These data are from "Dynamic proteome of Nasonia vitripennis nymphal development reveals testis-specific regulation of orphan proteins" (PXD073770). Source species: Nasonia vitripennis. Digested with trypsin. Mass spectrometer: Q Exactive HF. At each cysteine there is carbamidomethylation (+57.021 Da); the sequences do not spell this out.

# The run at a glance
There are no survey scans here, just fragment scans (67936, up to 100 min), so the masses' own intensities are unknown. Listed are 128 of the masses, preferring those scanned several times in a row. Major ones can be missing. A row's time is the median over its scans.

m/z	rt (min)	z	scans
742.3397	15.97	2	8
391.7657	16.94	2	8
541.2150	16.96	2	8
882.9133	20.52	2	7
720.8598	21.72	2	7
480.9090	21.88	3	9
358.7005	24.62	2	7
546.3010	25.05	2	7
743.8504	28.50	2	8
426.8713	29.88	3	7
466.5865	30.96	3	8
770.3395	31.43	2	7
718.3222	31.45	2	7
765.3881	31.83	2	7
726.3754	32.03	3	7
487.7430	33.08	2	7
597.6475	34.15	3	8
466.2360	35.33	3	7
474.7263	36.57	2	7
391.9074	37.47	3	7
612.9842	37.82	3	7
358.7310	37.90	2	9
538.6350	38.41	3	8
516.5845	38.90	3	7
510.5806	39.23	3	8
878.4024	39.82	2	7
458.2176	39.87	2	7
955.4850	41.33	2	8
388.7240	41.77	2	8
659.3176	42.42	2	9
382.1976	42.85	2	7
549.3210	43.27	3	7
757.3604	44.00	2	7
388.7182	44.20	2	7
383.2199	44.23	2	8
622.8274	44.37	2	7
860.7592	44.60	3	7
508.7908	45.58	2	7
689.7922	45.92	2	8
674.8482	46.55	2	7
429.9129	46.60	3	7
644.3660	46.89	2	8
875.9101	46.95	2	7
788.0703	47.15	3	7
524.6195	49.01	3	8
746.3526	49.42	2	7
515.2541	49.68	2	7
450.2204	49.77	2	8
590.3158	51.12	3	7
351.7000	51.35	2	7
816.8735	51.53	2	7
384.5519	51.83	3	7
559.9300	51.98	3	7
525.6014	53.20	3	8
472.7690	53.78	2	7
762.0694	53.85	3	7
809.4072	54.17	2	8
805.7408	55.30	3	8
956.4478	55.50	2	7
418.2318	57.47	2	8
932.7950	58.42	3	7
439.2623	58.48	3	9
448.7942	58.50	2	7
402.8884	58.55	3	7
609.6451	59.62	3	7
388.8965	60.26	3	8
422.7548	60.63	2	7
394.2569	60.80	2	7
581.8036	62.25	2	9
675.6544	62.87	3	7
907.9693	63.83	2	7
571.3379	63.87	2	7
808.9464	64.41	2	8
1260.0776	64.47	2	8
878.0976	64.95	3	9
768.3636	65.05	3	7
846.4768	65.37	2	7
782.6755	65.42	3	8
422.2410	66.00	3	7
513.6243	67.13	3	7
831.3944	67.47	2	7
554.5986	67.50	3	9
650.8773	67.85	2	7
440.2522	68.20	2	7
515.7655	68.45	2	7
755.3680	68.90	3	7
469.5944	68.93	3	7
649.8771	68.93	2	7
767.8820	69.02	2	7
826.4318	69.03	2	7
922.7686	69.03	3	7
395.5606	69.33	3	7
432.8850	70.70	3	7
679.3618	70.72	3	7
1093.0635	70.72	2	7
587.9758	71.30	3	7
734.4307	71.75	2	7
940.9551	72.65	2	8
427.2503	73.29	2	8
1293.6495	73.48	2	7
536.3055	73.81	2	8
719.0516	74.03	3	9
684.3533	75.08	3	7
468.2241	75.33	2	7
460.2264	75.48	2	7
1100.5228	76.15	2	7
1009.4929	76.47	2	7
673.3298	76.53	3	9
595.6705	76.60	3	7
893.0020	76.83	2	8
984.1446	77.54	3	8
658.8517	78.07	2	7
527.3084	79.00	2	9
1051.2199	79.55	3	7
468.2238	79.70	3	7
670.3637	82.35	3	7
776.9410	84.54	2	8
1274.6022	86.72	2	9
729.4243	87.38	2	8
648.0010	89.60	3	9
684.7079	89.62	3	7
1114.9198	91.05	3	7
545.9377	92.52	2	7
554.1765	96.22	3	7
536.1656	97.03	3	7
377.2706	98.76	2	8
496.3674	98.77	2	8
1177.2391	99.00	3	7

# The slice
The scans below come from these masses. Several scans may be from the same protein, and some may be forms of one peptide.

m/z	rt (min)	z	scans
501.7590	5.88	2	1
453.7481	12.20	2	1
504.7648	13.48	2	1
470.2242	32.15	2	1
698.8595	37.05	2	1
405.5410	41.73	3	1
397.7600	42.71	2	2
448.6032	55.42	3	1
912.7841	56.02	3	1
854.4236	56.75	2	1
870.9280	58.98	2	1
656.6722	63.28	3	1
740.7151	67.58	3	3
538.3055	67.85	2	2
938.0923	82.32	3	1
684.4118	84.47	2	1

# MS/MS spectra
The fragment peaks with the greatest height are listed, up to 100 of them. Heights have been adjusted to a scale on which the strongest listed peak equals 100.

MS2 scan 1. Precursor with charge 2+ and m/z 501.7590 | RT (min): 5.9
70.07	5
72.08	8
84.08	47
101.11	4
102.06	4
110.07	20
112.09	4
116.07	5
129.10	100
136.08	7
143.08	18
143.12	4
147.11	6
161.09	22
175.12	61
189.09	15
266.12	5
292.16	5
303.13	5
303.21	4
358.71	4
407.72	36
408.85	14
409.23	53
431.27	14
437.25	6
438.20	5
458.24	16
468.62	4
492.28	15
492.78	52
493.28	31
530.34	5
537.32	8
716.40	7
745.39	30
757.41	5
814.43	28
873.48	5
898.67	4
What each peak is:
175.12 y1 +R
409.23 y3 +PH
537.32 y4 +K
757.41 y6 +GY
814.43 y7 +G
407.72 y7++
458.24 y8++ +T
189.09 b2 +ST
303.13 b4 +GG
161.09 a2
292.16 int YK
70.07 P immonium
84.08 K-NH3 immonium
101.11 K immonium
110.07 H immonium
112.09 R-NH3 immonium
136.08 Y immonium
First choice: STGGYKPHR, probability 99%

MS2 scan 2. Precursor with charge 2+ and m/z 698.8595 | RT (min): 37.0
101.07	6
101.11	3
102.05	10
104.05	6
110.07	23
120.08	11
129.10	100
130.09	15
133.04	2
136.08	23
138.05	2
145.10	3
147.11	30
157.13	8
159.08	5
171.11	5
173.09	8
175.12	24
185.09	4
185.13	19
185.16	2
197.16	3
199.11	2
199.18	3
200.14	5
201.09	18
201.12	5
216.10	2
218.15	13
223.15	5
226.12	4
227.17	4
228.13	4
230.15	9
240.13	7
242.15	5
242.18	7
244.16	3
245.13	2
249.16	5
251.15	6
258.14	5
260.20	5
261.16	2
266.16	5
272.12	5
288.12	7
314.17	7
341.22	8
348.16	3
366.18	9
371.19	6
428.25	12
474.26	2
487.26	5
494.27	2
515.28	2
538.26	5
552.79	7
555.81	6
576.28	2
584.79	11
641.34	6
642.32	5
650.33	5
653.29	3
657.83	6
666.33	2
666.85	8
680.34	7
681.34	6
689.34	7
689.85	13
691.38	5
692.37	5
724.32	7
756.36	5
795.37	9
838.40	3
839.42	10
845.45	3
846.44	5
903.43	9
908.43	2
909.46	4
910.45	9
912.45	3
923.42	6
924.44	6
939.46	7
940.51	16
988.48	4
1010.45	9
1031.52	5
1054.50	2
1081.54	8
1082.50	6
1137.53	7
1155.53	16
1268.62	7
What each peak is:
147.11 y1 +K
260.20 y2 +I
939.46 y8
1054.50 y9 +D
1155.53 y10 +T
1268.62 y11 +L
242.18 b2 +KL
1137.53 b10
129.10 y1-H2O
130.09 y1-NH3
988.48 b9-H2O
101.11 a1
689.85 precursor-H2O++
101.07 Q immonium
104.05 M immonium
First choice: KLTDMQTSTMIK, probability 99%

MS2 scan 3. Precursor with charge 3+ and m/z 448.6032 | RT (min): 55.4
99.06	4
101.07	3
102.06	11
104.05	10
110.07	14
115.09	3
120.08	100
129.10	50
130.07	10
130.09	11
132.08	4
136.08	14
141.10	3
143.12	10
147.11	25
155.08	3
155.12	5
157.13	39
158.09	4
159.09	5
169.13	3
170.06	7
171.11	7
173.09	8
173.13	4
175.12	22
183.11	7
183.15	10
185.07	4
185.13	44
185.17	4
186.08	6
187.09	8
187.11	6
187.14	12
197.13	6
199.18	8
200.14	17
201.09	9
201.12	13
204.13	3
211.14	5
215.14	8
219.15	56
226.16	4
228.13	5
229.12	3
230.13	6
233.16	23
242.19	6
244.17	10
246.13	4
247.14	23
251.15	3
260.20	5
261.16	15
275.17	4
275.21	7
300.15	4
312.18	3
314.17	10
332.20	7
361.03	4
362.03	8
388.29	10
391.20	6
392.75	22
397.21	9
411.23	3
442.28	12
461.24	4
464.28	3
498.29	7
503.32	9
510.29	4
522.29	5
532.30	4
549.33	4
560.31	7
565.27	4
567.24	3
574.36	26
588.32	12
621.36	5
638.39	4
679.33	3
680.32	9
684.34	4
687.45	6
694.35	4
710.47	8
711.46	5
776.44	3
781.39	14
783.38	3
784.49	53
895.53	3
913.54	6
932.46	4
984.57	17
What each peak is:
147.11 y1 +K
275.21 y2 +K
388.29 y3 +I
503.32 y4 +D
574.36 y5 +A
784.49 y7 +PI
392.75 y7++
913.54 y8 +E
984.57 y9 +A
549.33 y10++ +L
247.14 b2 +VF
560.31 b5 +LAE
129.10 y1-H2O
130.09 y1-NH3
895.53 y8-H2O
219.15 a2
300.15 int IAD
314.17 int LAE
332.20 int FLA
397.21 int PIAD
411.23 int LAEP
461.24 int FLAE
510.29 int PIADI
638.39 int PIADIK
102.06 E immonium
120.08 F immonium
First choice: VFLAEPIADIKK, probability 99%

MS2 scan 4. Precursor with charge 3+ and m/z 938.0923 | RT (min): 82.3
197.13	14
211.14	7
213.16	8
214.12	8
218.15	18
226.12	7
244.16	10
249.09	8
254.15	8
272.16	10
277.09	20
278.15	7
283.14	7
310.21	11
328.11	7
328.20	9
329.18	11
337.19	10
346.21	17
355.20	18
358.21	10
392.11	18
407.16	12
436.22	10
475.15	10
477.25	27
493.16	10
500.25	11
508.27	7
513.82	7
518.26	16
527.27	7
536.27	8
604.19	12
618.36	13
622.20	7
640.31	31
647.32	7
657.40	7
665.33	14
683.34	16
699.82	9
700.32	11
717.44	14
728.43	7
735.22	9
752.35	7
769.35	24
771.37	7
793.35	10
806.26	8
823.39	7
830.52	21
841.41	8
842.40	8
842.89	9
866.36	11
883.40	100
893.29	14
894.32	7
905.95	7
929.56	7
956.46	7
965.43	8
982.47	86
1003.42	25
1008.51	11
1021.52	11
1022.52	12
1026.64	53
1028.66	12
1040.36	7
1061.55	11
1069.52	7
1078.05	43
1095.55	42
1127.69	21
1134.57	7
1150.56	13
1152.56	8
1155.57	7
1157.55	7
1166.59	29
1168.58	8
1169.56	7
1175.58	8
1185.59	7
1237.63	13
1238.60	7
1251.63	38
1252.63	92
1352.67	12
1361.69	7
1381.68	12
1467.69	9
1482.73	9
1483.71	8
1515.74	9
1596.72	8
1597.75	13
What each peak is:
218.15 y2 +AK
346.21 y3 +Q
477.25 y4 +M
640.31 y5 +Y
769.35 y6 +E
883.40 y7 +N
982.47 y8 +V
1095.55 y9 +L
1166.59 y10 +A
1237.63 y11 +A
1596.72 y14 +EDD
272.16 b3 +GIT
536.27 b5 +TY
683.34 b6 +F
841.41 b8 +SA
328.20 y3-H2O
329.18 y3-NH3
866.36 y7-NH3
965.43 y8-NH3
254.15 b3-H2O
355.20 b4-H2O
518.26 b5-H2O
665.33 b6-H2O
823.39 b8-H2O
244.16 a3
407.16 int NEY
First choice: GITTYFSANCTEDDAALVNEYMQAK, probability 90%

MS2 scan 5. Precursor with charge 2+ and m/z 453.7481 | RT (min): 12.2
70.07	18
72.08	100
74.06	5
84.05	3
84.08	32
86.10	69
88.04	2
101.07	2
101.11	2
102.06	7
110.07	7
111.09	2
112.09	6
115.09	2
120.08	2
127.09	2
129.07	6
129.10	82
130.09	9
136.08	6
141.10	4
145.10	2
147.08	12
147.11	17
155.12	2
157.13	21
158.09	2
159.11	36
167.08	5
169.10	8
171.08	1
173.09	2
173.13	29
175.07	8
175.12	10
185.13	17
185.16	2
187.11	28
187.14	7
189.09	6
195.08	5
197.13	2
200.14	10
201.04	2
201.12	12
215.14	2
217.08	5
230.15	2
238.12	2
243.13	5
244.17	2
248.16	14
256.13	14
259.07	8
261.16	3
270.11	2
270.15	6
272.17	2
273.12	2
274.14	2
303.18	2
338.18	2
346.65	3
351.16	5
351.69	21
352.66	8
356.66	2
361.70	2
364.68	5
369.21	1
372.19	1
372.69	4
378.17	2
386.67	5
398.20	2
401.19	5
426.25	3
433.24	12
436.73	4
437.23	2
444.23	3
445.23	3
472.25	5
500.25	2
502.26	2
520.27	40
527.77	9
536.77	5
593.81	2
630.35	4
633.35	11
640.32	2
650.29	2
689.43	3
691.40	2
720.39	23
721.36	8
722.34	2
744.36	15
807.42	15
What each peak is:
147.11 y1 +K
248.16 y2 +T
433.24 y4 +GQ
520.27 y5 +S
633.35 y6 +L
720.39 y7 +S
807.42 y8 +S
187.11 b2 +VS
274.14 b3 +S
129.10 y1-H2O
130.09 y1-NH3
230.15 y2-H2O
502.26 y5-H2O
351.69 y7-H2O++
169.10 b2-H2O
256.13 b3-H2O
369.21 b4-H2O
159.11 a2
445.23 precursor-NH3++
147.08 int SS-CO
173.13 int SL-CO
175.07 int SS
201.12 int SL
273.12 int SGQ
72.08 V immonium
74.06 T immonium
84.05 Q-NH3 immonium
84.08 K-NH3 immonium
86.10 L/I immonium
101.07 Q immonium
101.11 K immonium
First choice: VSSLSGQTK, probability 99%

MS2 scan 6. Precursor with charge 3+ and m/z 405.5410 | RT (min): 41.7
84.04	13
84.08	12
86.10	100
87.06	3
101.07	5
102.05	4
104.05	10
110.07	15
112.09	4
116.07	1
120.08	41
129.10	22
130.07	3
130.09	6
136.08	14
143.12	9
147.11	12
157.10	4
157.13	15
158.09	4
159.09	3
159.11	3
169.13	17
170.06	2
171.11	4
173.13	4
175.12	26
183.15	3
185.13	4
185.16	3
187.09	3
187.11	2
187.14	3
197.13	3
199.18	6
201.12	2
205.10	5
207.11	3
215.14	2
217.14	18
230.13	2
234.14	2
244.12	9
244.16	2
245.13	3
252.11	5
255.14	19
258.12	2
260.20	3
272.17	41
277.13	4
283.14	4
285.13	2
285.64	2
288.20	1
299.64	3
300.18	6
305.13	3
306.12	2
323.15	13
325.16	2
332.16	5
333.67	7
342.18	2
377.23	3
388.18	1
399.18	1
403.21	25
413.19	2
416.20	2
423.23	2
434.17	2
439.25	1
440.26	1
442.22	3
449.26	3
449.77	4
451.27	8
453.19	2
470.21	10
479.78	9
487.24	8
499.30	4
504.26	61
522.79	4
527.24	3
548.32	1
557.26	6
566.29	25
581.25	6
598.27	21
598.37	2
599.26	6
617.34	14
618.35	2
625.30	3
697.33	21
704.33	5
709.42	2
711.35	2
What each peak is:
175.12 y1 +R
272.17 y2 +P
403.21 y3 +M
504.26 y4 +T
617.34 y5 +I
323.15 b3 +ANH
470.21 b4 +F
598.27 b5 +Q
299.64 b5++
711.35 b6 +I
255.14 y2-NH3
305.13 b3-H2O
306.12 b3-NH3
453.19 b4-NH3
581.25 b5-NH3
158.09 a2
442.22 a4
187.14 int IT-CO
197.13 int IT-H2O
215.14 int IT
252.11 int NH
285.13 int HF
399.18 int NHF
413.19 int HFQ
527.24 int NHFQ
84.04 Q-NH3 immonium
86.10 L/I immonium
87.06 N immonium
101.07 Q immonium
104.05 M immonium
110.07 H immonium
112.09 R-NH3 immonium
120.08 F immonium
First choice: ANHFQITMPR, probability 99%

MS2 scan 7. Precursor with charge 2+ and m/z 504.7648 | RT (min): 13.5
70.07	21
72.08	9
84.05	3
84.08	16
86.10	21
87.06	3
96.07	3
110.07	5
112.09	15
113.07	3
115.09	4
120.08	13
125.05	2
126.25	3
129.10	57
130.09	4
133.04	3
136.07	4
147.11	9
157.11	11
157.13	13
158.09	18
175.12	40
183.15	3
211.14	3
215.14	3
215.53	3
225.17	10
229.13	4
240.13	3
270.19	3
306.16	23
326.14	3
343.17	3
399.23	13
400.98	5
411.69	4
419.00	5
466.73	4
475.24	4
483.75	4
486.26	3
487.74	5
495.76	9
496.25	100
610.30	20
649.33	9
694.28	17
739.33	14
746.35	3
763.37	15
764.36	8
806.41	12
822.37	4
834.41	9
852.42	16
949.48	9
What each peak is:
175.12 y1 +R
610.30 y5
739.33 y6 +E
852.42 y7 +L
270.19 b2 +RL
399.23 b3 +E
486.26 b4 +S
649.33 b5 +Y
763.37 b6 +N
834.41 b7 +A
157.11 y1-H2O
158.09 y1-NH3
229.13 y2-NH3
343.17 y3-NH3
746.35 b6-NH3
806.41 a7
495.76 precursor-H2O++
496.25 precursor-NH3++
84.05 E-H2O immonium
86.10 L/I immonium
87.06 N immonium
112.09 R-NH3 immonium
136.07 Y immonium
First choice: RLESYNAR, probability 99%

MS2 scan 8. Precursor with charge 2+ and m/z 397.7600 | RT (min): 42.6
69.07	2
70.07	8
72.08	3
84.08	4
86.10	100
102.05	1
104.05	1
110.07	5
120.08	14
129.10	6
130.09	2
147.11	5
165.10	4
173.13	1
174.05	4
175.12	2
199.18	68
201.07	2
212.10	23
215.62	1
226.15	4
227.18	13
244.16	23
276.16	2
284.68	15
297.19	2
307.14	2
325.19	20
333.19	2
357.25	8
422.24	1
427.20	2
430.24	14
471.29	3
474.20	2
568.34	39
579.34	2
What each peak is:
147.11 y1 +K
244.16 y2 +P
357.25 y3 +L
471.29 y4 +N
568.34 y5 +P
284.68 y5++
227.18 b2 +II
129.10 y1-H2O
130.09 y1-NH3
226.15 y2-H2O
276.16 y5-NH3++
199.18 a2
212.10 int PN
325.19 int IPN
70.07 P immonium
84.08 K-NH3 immonium
86.10 L/I immonium
First choice: IIPNLPK, probability 85%

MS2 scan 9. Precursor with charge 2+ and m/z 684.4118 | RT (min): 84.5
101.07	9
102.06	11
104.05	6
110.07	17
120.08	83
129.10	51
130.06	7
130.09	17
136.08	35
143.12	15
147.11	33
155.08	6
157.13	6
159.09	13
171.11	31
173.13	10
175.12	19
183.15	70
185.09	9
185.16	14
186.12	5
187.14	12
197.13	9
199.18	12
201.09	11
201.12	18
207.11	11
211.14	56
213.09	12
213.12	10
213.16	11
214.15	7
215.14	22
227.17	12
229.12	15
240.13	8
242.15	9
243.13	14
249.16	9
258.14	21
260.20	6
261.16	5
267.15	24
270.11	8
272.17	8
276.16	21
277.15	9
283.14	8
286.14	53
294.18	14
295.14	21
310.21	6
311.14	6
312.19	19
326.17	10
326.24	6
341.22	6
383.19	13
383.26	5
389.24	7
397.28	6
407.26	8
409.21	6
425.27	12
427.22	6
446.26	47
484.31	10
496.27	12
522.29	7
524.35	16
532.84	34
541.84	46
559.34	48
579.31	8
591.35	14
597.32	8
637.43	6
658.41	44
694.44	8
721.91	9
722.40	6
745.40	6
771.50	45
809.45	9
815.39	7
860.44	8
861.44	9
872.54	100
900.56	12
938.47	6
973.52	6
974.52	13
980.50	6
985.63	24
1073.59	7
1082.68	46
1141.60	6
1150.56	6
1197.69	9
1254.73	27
What each peak is:
147.11 y1 +K
276.16 y2 +E
389.24 y3 +I
446.26 y4 +G
559.34 y5 +I
658.41 y6 +V
771.50 y7 +L
872.54 y8 +T
985.63 y9 +L
1082.68 y10 +P
541.84 y10++
1254.73 y12 +GD
171.11 b2 +IG
286.14 b3 +D
383.19 b4 +P
496.27 b5 +L
597.32 b6 +T
129.10 y1-H2O
130.09 y1-NH3
484.31 y9-H2O++
532.84 y10-H2O++
579.31 b6-H2O
143.12 a2
258.14 a3
183.15 int PL-CO
185.09 int DP-CO
185.16 int LV-CO
187.14 int LT-CO
197.13 int LT-H2O
211.14 int PL
213.09 int DP
213.16 int LV
215.14 int LT
243.13 int IE
270.11 int GDP
294.18 int PLT-H2O
312.19 int PLT
326.17 int DPL
326.24 int LVI
383.26 int LVIG
425.27 int PLTL
427.22 int DPLT
524.35 int PLTLV
637.43 int PLTLVI
102.06 E immonium
First choice: IGDPLTLVIGIEK, probability 99%

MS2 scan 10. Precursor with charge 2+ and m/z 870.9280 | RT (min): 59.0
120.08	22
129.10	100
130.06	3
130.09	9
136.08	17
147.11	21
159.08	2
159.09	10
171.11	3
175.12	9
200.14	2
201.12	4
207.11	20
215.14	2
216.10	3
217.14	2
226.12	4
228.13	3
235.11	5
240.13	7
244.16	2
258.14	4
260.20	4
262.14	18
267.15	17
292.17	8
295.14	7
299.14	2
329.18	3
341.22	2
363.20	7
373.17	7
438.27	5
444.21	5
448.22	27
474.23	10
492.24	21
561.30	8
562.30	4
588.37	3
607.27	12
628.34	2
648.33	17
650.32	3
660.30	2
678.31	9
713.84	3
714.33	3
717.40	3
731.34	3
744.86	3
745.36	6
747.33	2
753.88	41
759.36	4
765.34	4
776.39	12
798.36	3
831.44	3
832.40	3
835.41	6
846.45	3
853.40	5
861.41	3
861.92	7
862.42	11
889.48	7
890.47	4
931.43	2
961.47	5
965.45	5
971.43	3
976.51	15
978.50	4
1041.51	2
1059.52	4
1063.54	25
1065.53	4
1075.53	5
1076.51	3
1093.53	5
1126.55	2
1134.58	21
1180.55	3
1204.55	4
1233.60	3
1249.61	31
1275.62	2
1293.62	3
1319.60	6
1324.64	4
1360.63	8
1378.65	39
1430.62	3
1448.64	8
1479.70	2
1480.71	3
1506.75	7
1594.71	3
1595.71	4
What each peak is:
147.11 y1 +K
262.14 y2 +D
448.22 y3 +W
561.30 y4 +L
648.33 y5 +S
776.39 y6 +Q
889.48 y7 +L
976.51 y8 +S
1063.54 y9 +S
1134.58 y10 +A
1249.61 y11 +D
1378.65 y12 +E
1506.75 y13 +K
753.88 y13++
835.41 y14++ +Y
235.11 b2 +AY
363.20 b3 +K
492.24 b4 +E
607.27 b5 +D
678.31 b6 +A
765.34 b7 +S
965.45 b9 +SL
1180.55 b11 +QS
1293.62 b12 +L
1479.70 b13 +W
129.10 y1-H2O
130.09 y1-NH3
759.36 y6-NH3
1360.63 y12-H2O
744.86 y13-H2O++
745.36 y13-NH3++
474.23 b4-H2O
660.30 b6-H2O
747.33 b7-H2O
1275.62 b12-H2O
207.11 a2
861.92 precursor-H2O++
862.42 precursor-NH3++
159.08 int AS
201.12 int SL
216.10 int QS
240.13 int KE-H2O
258.14 int KE
292.17 int YK
329.18 int SLQ
373.17 int KED
444.21 int KEDA
136.08 Y immonium
159.09 W immonium
First choice: AYKEDASSLQSLWDK, probability 99%
Probably co-isolated: FFEDENDEETQVLK (2+, m/z 871.89): y2 260.20, b2 295.14, y5 588.37, y9 1075.53, y11 1319.60, y12 1448.64, y13 1595.71

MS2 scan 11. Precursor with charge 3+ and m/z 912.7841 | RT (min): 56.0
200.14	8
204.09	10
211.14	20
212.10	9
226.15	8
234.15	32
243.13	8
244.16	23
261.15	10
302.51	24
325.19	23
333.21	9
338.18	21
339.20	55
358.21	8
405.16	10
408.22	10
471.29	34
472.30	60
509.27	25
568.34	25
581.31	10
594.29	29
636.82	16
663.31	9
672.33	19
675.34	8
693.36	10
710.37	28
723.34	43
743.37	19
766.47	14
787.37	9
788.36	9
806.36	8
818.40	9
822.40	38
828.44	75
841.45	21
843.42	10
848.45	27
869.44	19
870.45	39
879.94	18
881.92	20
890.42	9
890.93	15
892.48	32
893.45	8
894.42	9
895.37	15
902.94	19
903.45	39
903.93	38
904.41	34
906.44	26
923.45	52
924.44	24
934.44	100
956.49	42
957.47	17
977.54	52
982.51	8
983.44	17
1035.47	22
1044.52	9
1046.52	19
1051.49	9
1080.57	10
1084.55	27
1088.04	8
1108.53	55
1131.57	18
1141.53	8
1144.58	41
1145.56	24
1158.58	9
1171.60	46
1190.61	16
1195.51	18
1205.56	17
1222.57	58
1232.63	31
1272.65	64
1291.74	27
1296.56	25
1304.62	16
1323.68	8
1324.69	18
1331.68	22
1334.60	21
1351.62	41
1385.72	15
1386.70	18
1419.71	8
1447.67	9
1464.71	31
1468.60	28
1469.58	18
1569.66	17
What each peak is:
234.15 y2 +SK
333.21 y3 +V
594.29 y5 +CT
723.34 y6 +E
822.40 y7 +V
923.45 y8 +T
1051.49 y9 +Q
1108.53 y10 +G
1222.57 y11 +N
1351.62 y12 +E
1464.71 y13 +L
1304.62 y23++
226.15 b2 +KP
787.37 b7
934.44 b8 +F
1144.58 b10 +PL
1272.65 b11 +Q
636.82 b11++
1385.72 b12 +L
693.36 b12++
843.42 b15++ +ENG
906.44 y8-NH3
1205.56 y11-NH3
1334.60 y12-NH3
1447.67 y13-NH3
788.36 y14-NH3++
893.45 y16-NH3++
408.22 b4-NH3
870.45 b8-CH4SO
339.20 int PLQ
First choice: KPAQM(+15.99)QSFPLQLENGQTVECTVSK, probability 99%

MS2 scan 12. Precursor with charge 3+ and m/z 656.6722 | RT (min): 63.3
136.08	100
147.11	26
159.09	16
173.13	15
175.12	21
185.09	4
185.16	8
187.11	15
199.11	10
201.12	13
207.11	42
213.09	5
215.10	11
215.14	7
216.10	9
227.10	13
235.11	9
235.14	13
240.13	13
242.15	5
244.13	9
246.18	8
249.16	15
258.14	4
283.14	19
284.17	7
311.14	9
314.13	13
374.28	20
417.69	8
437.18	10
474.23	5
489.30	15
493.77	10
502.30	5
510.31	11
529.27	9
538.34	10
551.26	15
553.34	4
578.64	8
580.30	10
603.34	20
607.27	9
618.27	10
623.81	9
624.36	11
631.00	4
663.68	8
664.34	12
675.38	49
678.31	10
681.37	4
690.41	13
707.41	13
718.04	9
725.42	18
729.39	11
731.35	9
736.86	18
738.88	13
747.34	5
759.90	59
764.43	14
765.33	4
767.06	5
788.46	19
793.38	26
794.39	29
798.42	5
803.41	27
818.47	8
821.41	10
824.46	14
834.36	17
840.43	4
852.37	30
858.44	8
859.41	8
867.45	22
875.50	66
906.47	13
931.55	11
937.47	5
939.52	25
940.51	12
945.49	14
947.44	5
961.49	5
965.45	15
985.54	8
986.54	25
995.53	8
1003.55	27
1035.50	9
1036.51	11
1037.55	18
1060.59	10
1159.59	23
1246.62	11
Relative to scan 10, this peptide measures about 227.15 Da heavier. Recurring here: that scan's b2, b5, b6, b7, b9 and y1. Moved by the same mass: that scan's y2 to 489.30 (y4 here), y3 to 675.38 (y5 here), y4 to 788.46 (y6 here), y5 to 875.50 (y7 here), y6 to 1003.55 (y8 here).
What each peak is:
147.11 y1 +K
246.18 y2 +V
374.28 y3 +K
489.30 y4 +D
675.38 y5 +W
788.46 y6 +L
875.50 y7 +S
1003.55 y8 +Q
681.37 y12++
738.88 y13++ +D
803.41 y14++ +E
867.45 y15++ +K
578.64 y15+++
235.11 b2 +AY
607.27 b5 +KED
678.31 b6 +A
765.33 b7 +S
852.37 b8 +S
965.45 b9 +L
985.54 y8-H2O
986.54 y8-NH3
493.77 y8-NH3++
858.44 y15-H2O++
474.23 b4-H2O
834.36 b8-H2O
417.69 b8-H2O++
947.44 b9-H2O
731.35 b13-H2O++
207.11 a2
173.13 int SL-CO
201.12 int SL
216.10 int QS
240.13 int KE-H2O
242.15 int LQ
244.13 int DK
258.14 int KE
529.27 int WDKV
136.08 Y immonium
159.09 W immonium
First choice: AYKEDASSLQSLWDKVK, probability 99%

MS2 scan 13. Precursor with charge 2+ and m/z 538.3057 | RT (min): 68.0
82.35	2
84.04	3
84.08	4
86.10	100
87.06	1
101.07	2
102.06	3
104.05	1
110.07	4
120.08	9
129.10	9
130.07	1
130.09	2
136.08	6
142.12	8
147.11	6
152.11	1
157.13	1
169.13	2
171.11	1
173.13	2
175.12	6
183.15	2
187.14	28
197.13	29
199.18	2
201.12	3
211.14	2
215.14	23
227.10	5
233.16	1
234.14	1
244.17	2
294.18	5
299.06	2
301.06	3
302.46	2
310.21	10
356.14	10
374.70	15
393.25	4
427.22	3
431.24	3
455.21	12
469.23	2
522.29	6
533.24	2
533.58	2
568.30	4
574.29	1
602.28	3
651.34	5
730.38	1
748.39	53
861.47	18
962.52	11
What each peak is:
147.11 y1 +K
294.18 y2 +F
393.25 y3 +V
522.29 y4 +E
651.34 y5 +E
748.39 y6 +P
374.70 y6++
861.47 y7 +L
431.24 y7++
962.52 y8 +T
215.14 b2 +IT
129.10 y1-H2O
130.09 y1-NH3
730.38 y6-H2O
197.13 b2-H2O
310.21 b3-H2O
187.14 a2
183.15 int LP-CO
211.14 int LP
227.10 int PE
356.14 int PEE
455.21 int PEEV
469.23 int LPEE
602.28 int PEEVF
84.04 E-H2O immonium
84.08 K-NH3 immonium
86.10 L/I immonium
102.06 E immonium
120.08 F immonium
First choice: ITLPEEVFK, probability 99%

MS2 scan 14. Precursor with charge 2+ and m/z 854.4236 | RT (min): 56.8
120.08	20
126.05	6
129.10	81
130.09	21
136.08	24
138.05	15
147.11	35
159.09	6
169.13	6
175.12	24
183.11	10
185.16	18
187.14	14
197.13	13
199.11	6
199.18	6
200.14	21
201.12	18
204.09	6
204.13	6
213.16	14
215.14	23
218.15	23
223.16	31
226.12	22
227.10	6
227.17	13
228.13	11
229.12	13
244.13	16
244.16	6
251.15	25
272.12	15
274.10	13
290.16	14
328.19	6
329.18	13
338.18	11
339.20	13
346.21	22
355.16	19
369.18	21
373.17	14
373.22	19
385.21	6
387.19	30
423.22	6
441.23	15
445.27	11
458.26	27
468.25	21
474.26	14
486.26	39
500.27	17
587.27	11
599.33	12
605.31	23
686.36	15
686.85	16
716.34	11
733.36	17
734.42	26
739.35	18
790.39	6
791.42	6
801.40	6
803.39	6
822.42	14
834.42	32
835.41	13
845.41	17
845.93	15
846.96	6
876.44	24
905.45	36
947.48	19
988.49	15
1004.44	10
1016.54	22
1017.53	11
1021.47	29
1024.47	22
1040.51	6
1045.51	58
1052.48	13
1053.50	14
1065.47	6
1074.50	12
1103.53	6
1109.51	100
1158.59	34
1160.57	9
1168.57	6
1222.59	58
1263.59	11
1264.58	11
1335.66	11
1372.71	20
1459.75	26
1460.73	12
What each peak is:
147.11 y1 +K
218.15 y2 +A
346.21 y3 +Q
445.27 y4 +V
605.31 y5 +C
733.36 y6 +Q
834.42 y7 +T
905.45 y8 +A
1052.48 y9 +M(+15.99)
1109.51 y10 +G
1222.59 y11 +L
1335.66 y12 +L
272.12 b3 +VGD
373.17 b4 +T
486.26 b5 +L
599.33 b6 +L
803.39 b8 +GM(+15.99)
1103.53 b11 +ATQ
1263.59 b12 +C
130.09 y1-NH3
200.14 y2-H2O
201.12 y2-NH3
329.18 y3-NH3
716.34 y6-NH3
988.49 y9-CH4SO
1045.51 y10-CH4SO
1158.59 y11-CH4SO
1372.71 y13-CH4SO
355.16 b4-H2O
468.25 b5-H2O
129.10 a2
244.13 a3
458.26 a5
822.42 precursor-CH4SO++
845.41 precursor-H2O++
845.93 precursor-NH3++
274.10 int GDT
387.19 int GDTL
1053.50 y9 iso1
First choice: VGDTLLGM(+15.99)ATQCVQAK, probability 99%

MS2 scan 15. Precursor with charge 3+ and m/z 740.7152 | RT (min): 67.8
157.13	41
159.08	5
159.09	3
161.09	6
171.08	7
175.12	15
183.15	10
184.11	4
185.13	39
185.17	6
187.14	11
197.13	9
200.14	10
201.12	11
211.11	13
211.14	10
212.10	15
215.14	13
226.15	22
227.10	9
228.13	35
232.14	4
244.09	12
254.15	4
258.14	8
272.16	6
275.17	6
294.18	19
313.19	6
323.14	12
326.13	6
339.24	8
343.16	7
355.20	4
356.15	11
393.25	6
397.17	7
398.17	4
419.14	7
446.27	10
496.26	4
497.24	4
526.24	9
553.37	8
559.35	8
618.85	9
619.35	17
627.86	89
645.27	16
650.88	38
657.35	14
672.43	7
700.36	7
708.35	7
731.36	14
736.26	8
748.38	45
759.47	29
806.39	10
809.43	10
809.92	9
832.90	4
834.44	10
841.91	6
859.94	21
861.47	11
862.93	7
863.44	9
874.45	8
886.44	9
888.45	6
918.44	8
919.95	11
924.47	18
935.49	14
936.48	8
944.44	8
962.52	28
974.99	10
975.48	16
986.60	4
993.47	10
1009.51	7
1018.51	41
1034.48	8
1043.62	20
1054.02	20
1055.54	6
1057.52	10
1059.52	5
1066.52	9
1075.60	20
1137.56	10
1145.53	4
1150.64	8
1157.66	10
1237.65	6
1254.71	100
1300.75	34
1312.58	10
Against scan 13, this peptide measures about 1144.53 Da heavier. Recurring here: scan 13's y2, y3, y6, y7 and y8.
What each peak is:
294.18 y2 +FK
393.25 y3 +V
197.13 y3++
748.38 y6 +PEE
861.47 y7 +L
962.52 y8 +T
1075.60 y9 +I
1300.75 y11 +PK
650.88 y11++
859.94 y15++
924.47 y16++ +E
974.99 y17++ +T
1018.51 y18++ +S
1054.02 y19++ +A
185.13 b2 +LA
272.16 b3 +S
1145.53 b11
731.36 y6-NH3
1009.51 y18-H2O++
254.15 b3-H2O
355.20 b4-H2O
157.13 a2
339.24 int PKI
356.15 int PEE
419.14 int TSDD
553.37 int PKITL
975.48 y17++ iso1
First choice: LASTETSDDPKITLPEEVFK, probability 99%

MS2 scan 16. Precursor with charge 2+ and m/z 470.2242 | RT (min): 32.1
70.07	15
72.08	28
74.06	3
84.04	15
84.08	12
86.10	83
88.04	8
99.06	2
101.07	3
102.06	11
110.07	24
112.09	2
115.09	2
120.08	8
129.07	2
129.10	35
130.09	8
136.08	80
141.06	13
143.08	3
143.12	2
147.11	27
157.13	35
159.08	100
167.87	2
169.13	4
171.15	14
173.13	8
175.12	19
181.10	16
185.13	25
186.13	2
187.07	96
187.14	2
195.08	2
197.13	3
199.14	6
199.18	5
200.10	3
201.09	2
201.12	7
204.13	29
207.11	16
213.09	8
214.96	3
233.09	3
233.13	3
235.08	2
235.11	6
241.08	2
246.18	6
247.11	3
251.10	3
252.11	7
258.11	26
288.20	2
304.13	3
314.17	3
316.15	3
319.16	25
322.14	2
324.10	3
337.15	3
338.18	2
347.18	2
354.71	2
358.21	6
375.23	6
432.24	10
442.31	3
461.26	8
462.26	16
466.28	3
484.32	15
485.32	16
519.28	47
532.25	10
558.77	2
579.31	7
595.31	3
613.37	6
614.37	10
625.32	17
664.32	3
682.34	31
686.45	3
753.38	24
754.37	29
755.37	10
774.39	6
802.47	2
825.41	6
What each peak is:
147.11 y1 +K
204.13 y2 +G
319.16 y3 +D
432.24 y4 +L
519.28 y5 +S
682.34 y6 +Y
753.38 y7 +A
187.07 b2 +DA
258.11 b3 +A
129.10 y1-H2O
130.09 y1-NH3
88.04 a1
159.08 a2
115.09 int AA-CO
143.08 int AA
173.13 int SL-CO
201.12 int SL
207.11 int AY-CO
233.09 int YS-H2O
235.11 int AY
251.10 int YS
304.13 int AYS-H2O
316.15 int SLD
322.14 int AYS
84.08 K-NH3 immonium
86.10 L/I immonium
136.08 Y immonium
First choice: DAAYSLDGK, probability 99%

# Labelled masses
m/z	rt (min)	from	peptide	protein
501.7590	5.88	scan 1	STGGYKPHR	Protein argonaute-1 (A0A7M7Q9H8)
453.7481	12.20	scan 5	VSSLSGQTK	Protein argonaute-1 (A0A7M7Q9H8)
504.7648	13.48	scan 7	RLESYNAR	Dipeptidyl peptidase 3 (A0A7M7H393)
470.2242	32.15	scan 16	DAAYSLDGK	Dipeptidyl peptidase 3 (A0A7M7H393)
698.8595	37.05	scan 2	KLTDMQTSTMIK	Protein argonaute-1 (A0A7M7Q9H8)
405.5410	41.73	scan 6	ANHFQITMPR	Protein argonaute-1 (A0A7M7Q9H8)
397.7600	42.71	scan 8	IIPNLPK	Dipeptidyl peptidase 3 (A0A7M7H393)
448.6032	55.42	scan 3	VFLAEPIADIKK	Dipeptidyl peptidase 3 (A0A7M7H393)
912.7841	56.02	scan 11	KPAQM(+15.99)QSFPLQLENGQTVECTVSK	Protein argonaute-1 (A0A7M7Q9H8)
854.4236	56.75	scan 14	VGDTLLGM(+15.99)ATQCVQAK	Protein argonaute-1 (A0A7M7Q9H8)
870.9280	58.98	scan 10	AYKEDASSLQSLWDK	Dipeptidyl peptidase 3 (A0A7M7H393)
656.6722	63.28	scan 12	AYKEDASSLQSLWDKVK	Dipeptidyl peptidase 3 (A0A7M7H393)
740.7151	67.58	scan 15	LASTETSDDPKITLPEEVFK	Dipeptidyl peptidase 3 (A0A7M7H393)
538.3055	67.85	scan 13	ITLPEEVFK	Dipeptidyl peptidase 3 (A0A7M7H393)
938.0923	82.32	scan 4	GITTYFSANCTEDDAALVNEYMQAK	Dipeptidyl peptidase 3 (A0A7M7H393)
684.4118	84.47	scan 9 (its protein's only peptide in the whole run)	IGDPLTLVIGIEK	ZP domain-containing protein (A0A7M7G8U1) (rests on one peptide)

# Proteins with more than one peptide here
- Scans 1, 2, 5, 6, 11 and 14: 6 peptides of Protein argonaute-1 (A0A7M7Q9H8). These scans cover residues 73-82, 317-340, 385-396, 454-462, 572-587 and 693-701 of its 897 residues.
- Scans 3, 4, 7, 8, 10, 12, 13, 15 and 16: 9 peptides of Dipeptidyl peptidase 3 (100117644, A0A7M7H393). These scans cover residues 122-133, 170-176, 188-213, 223-255 and 274-293 of its 781 residues.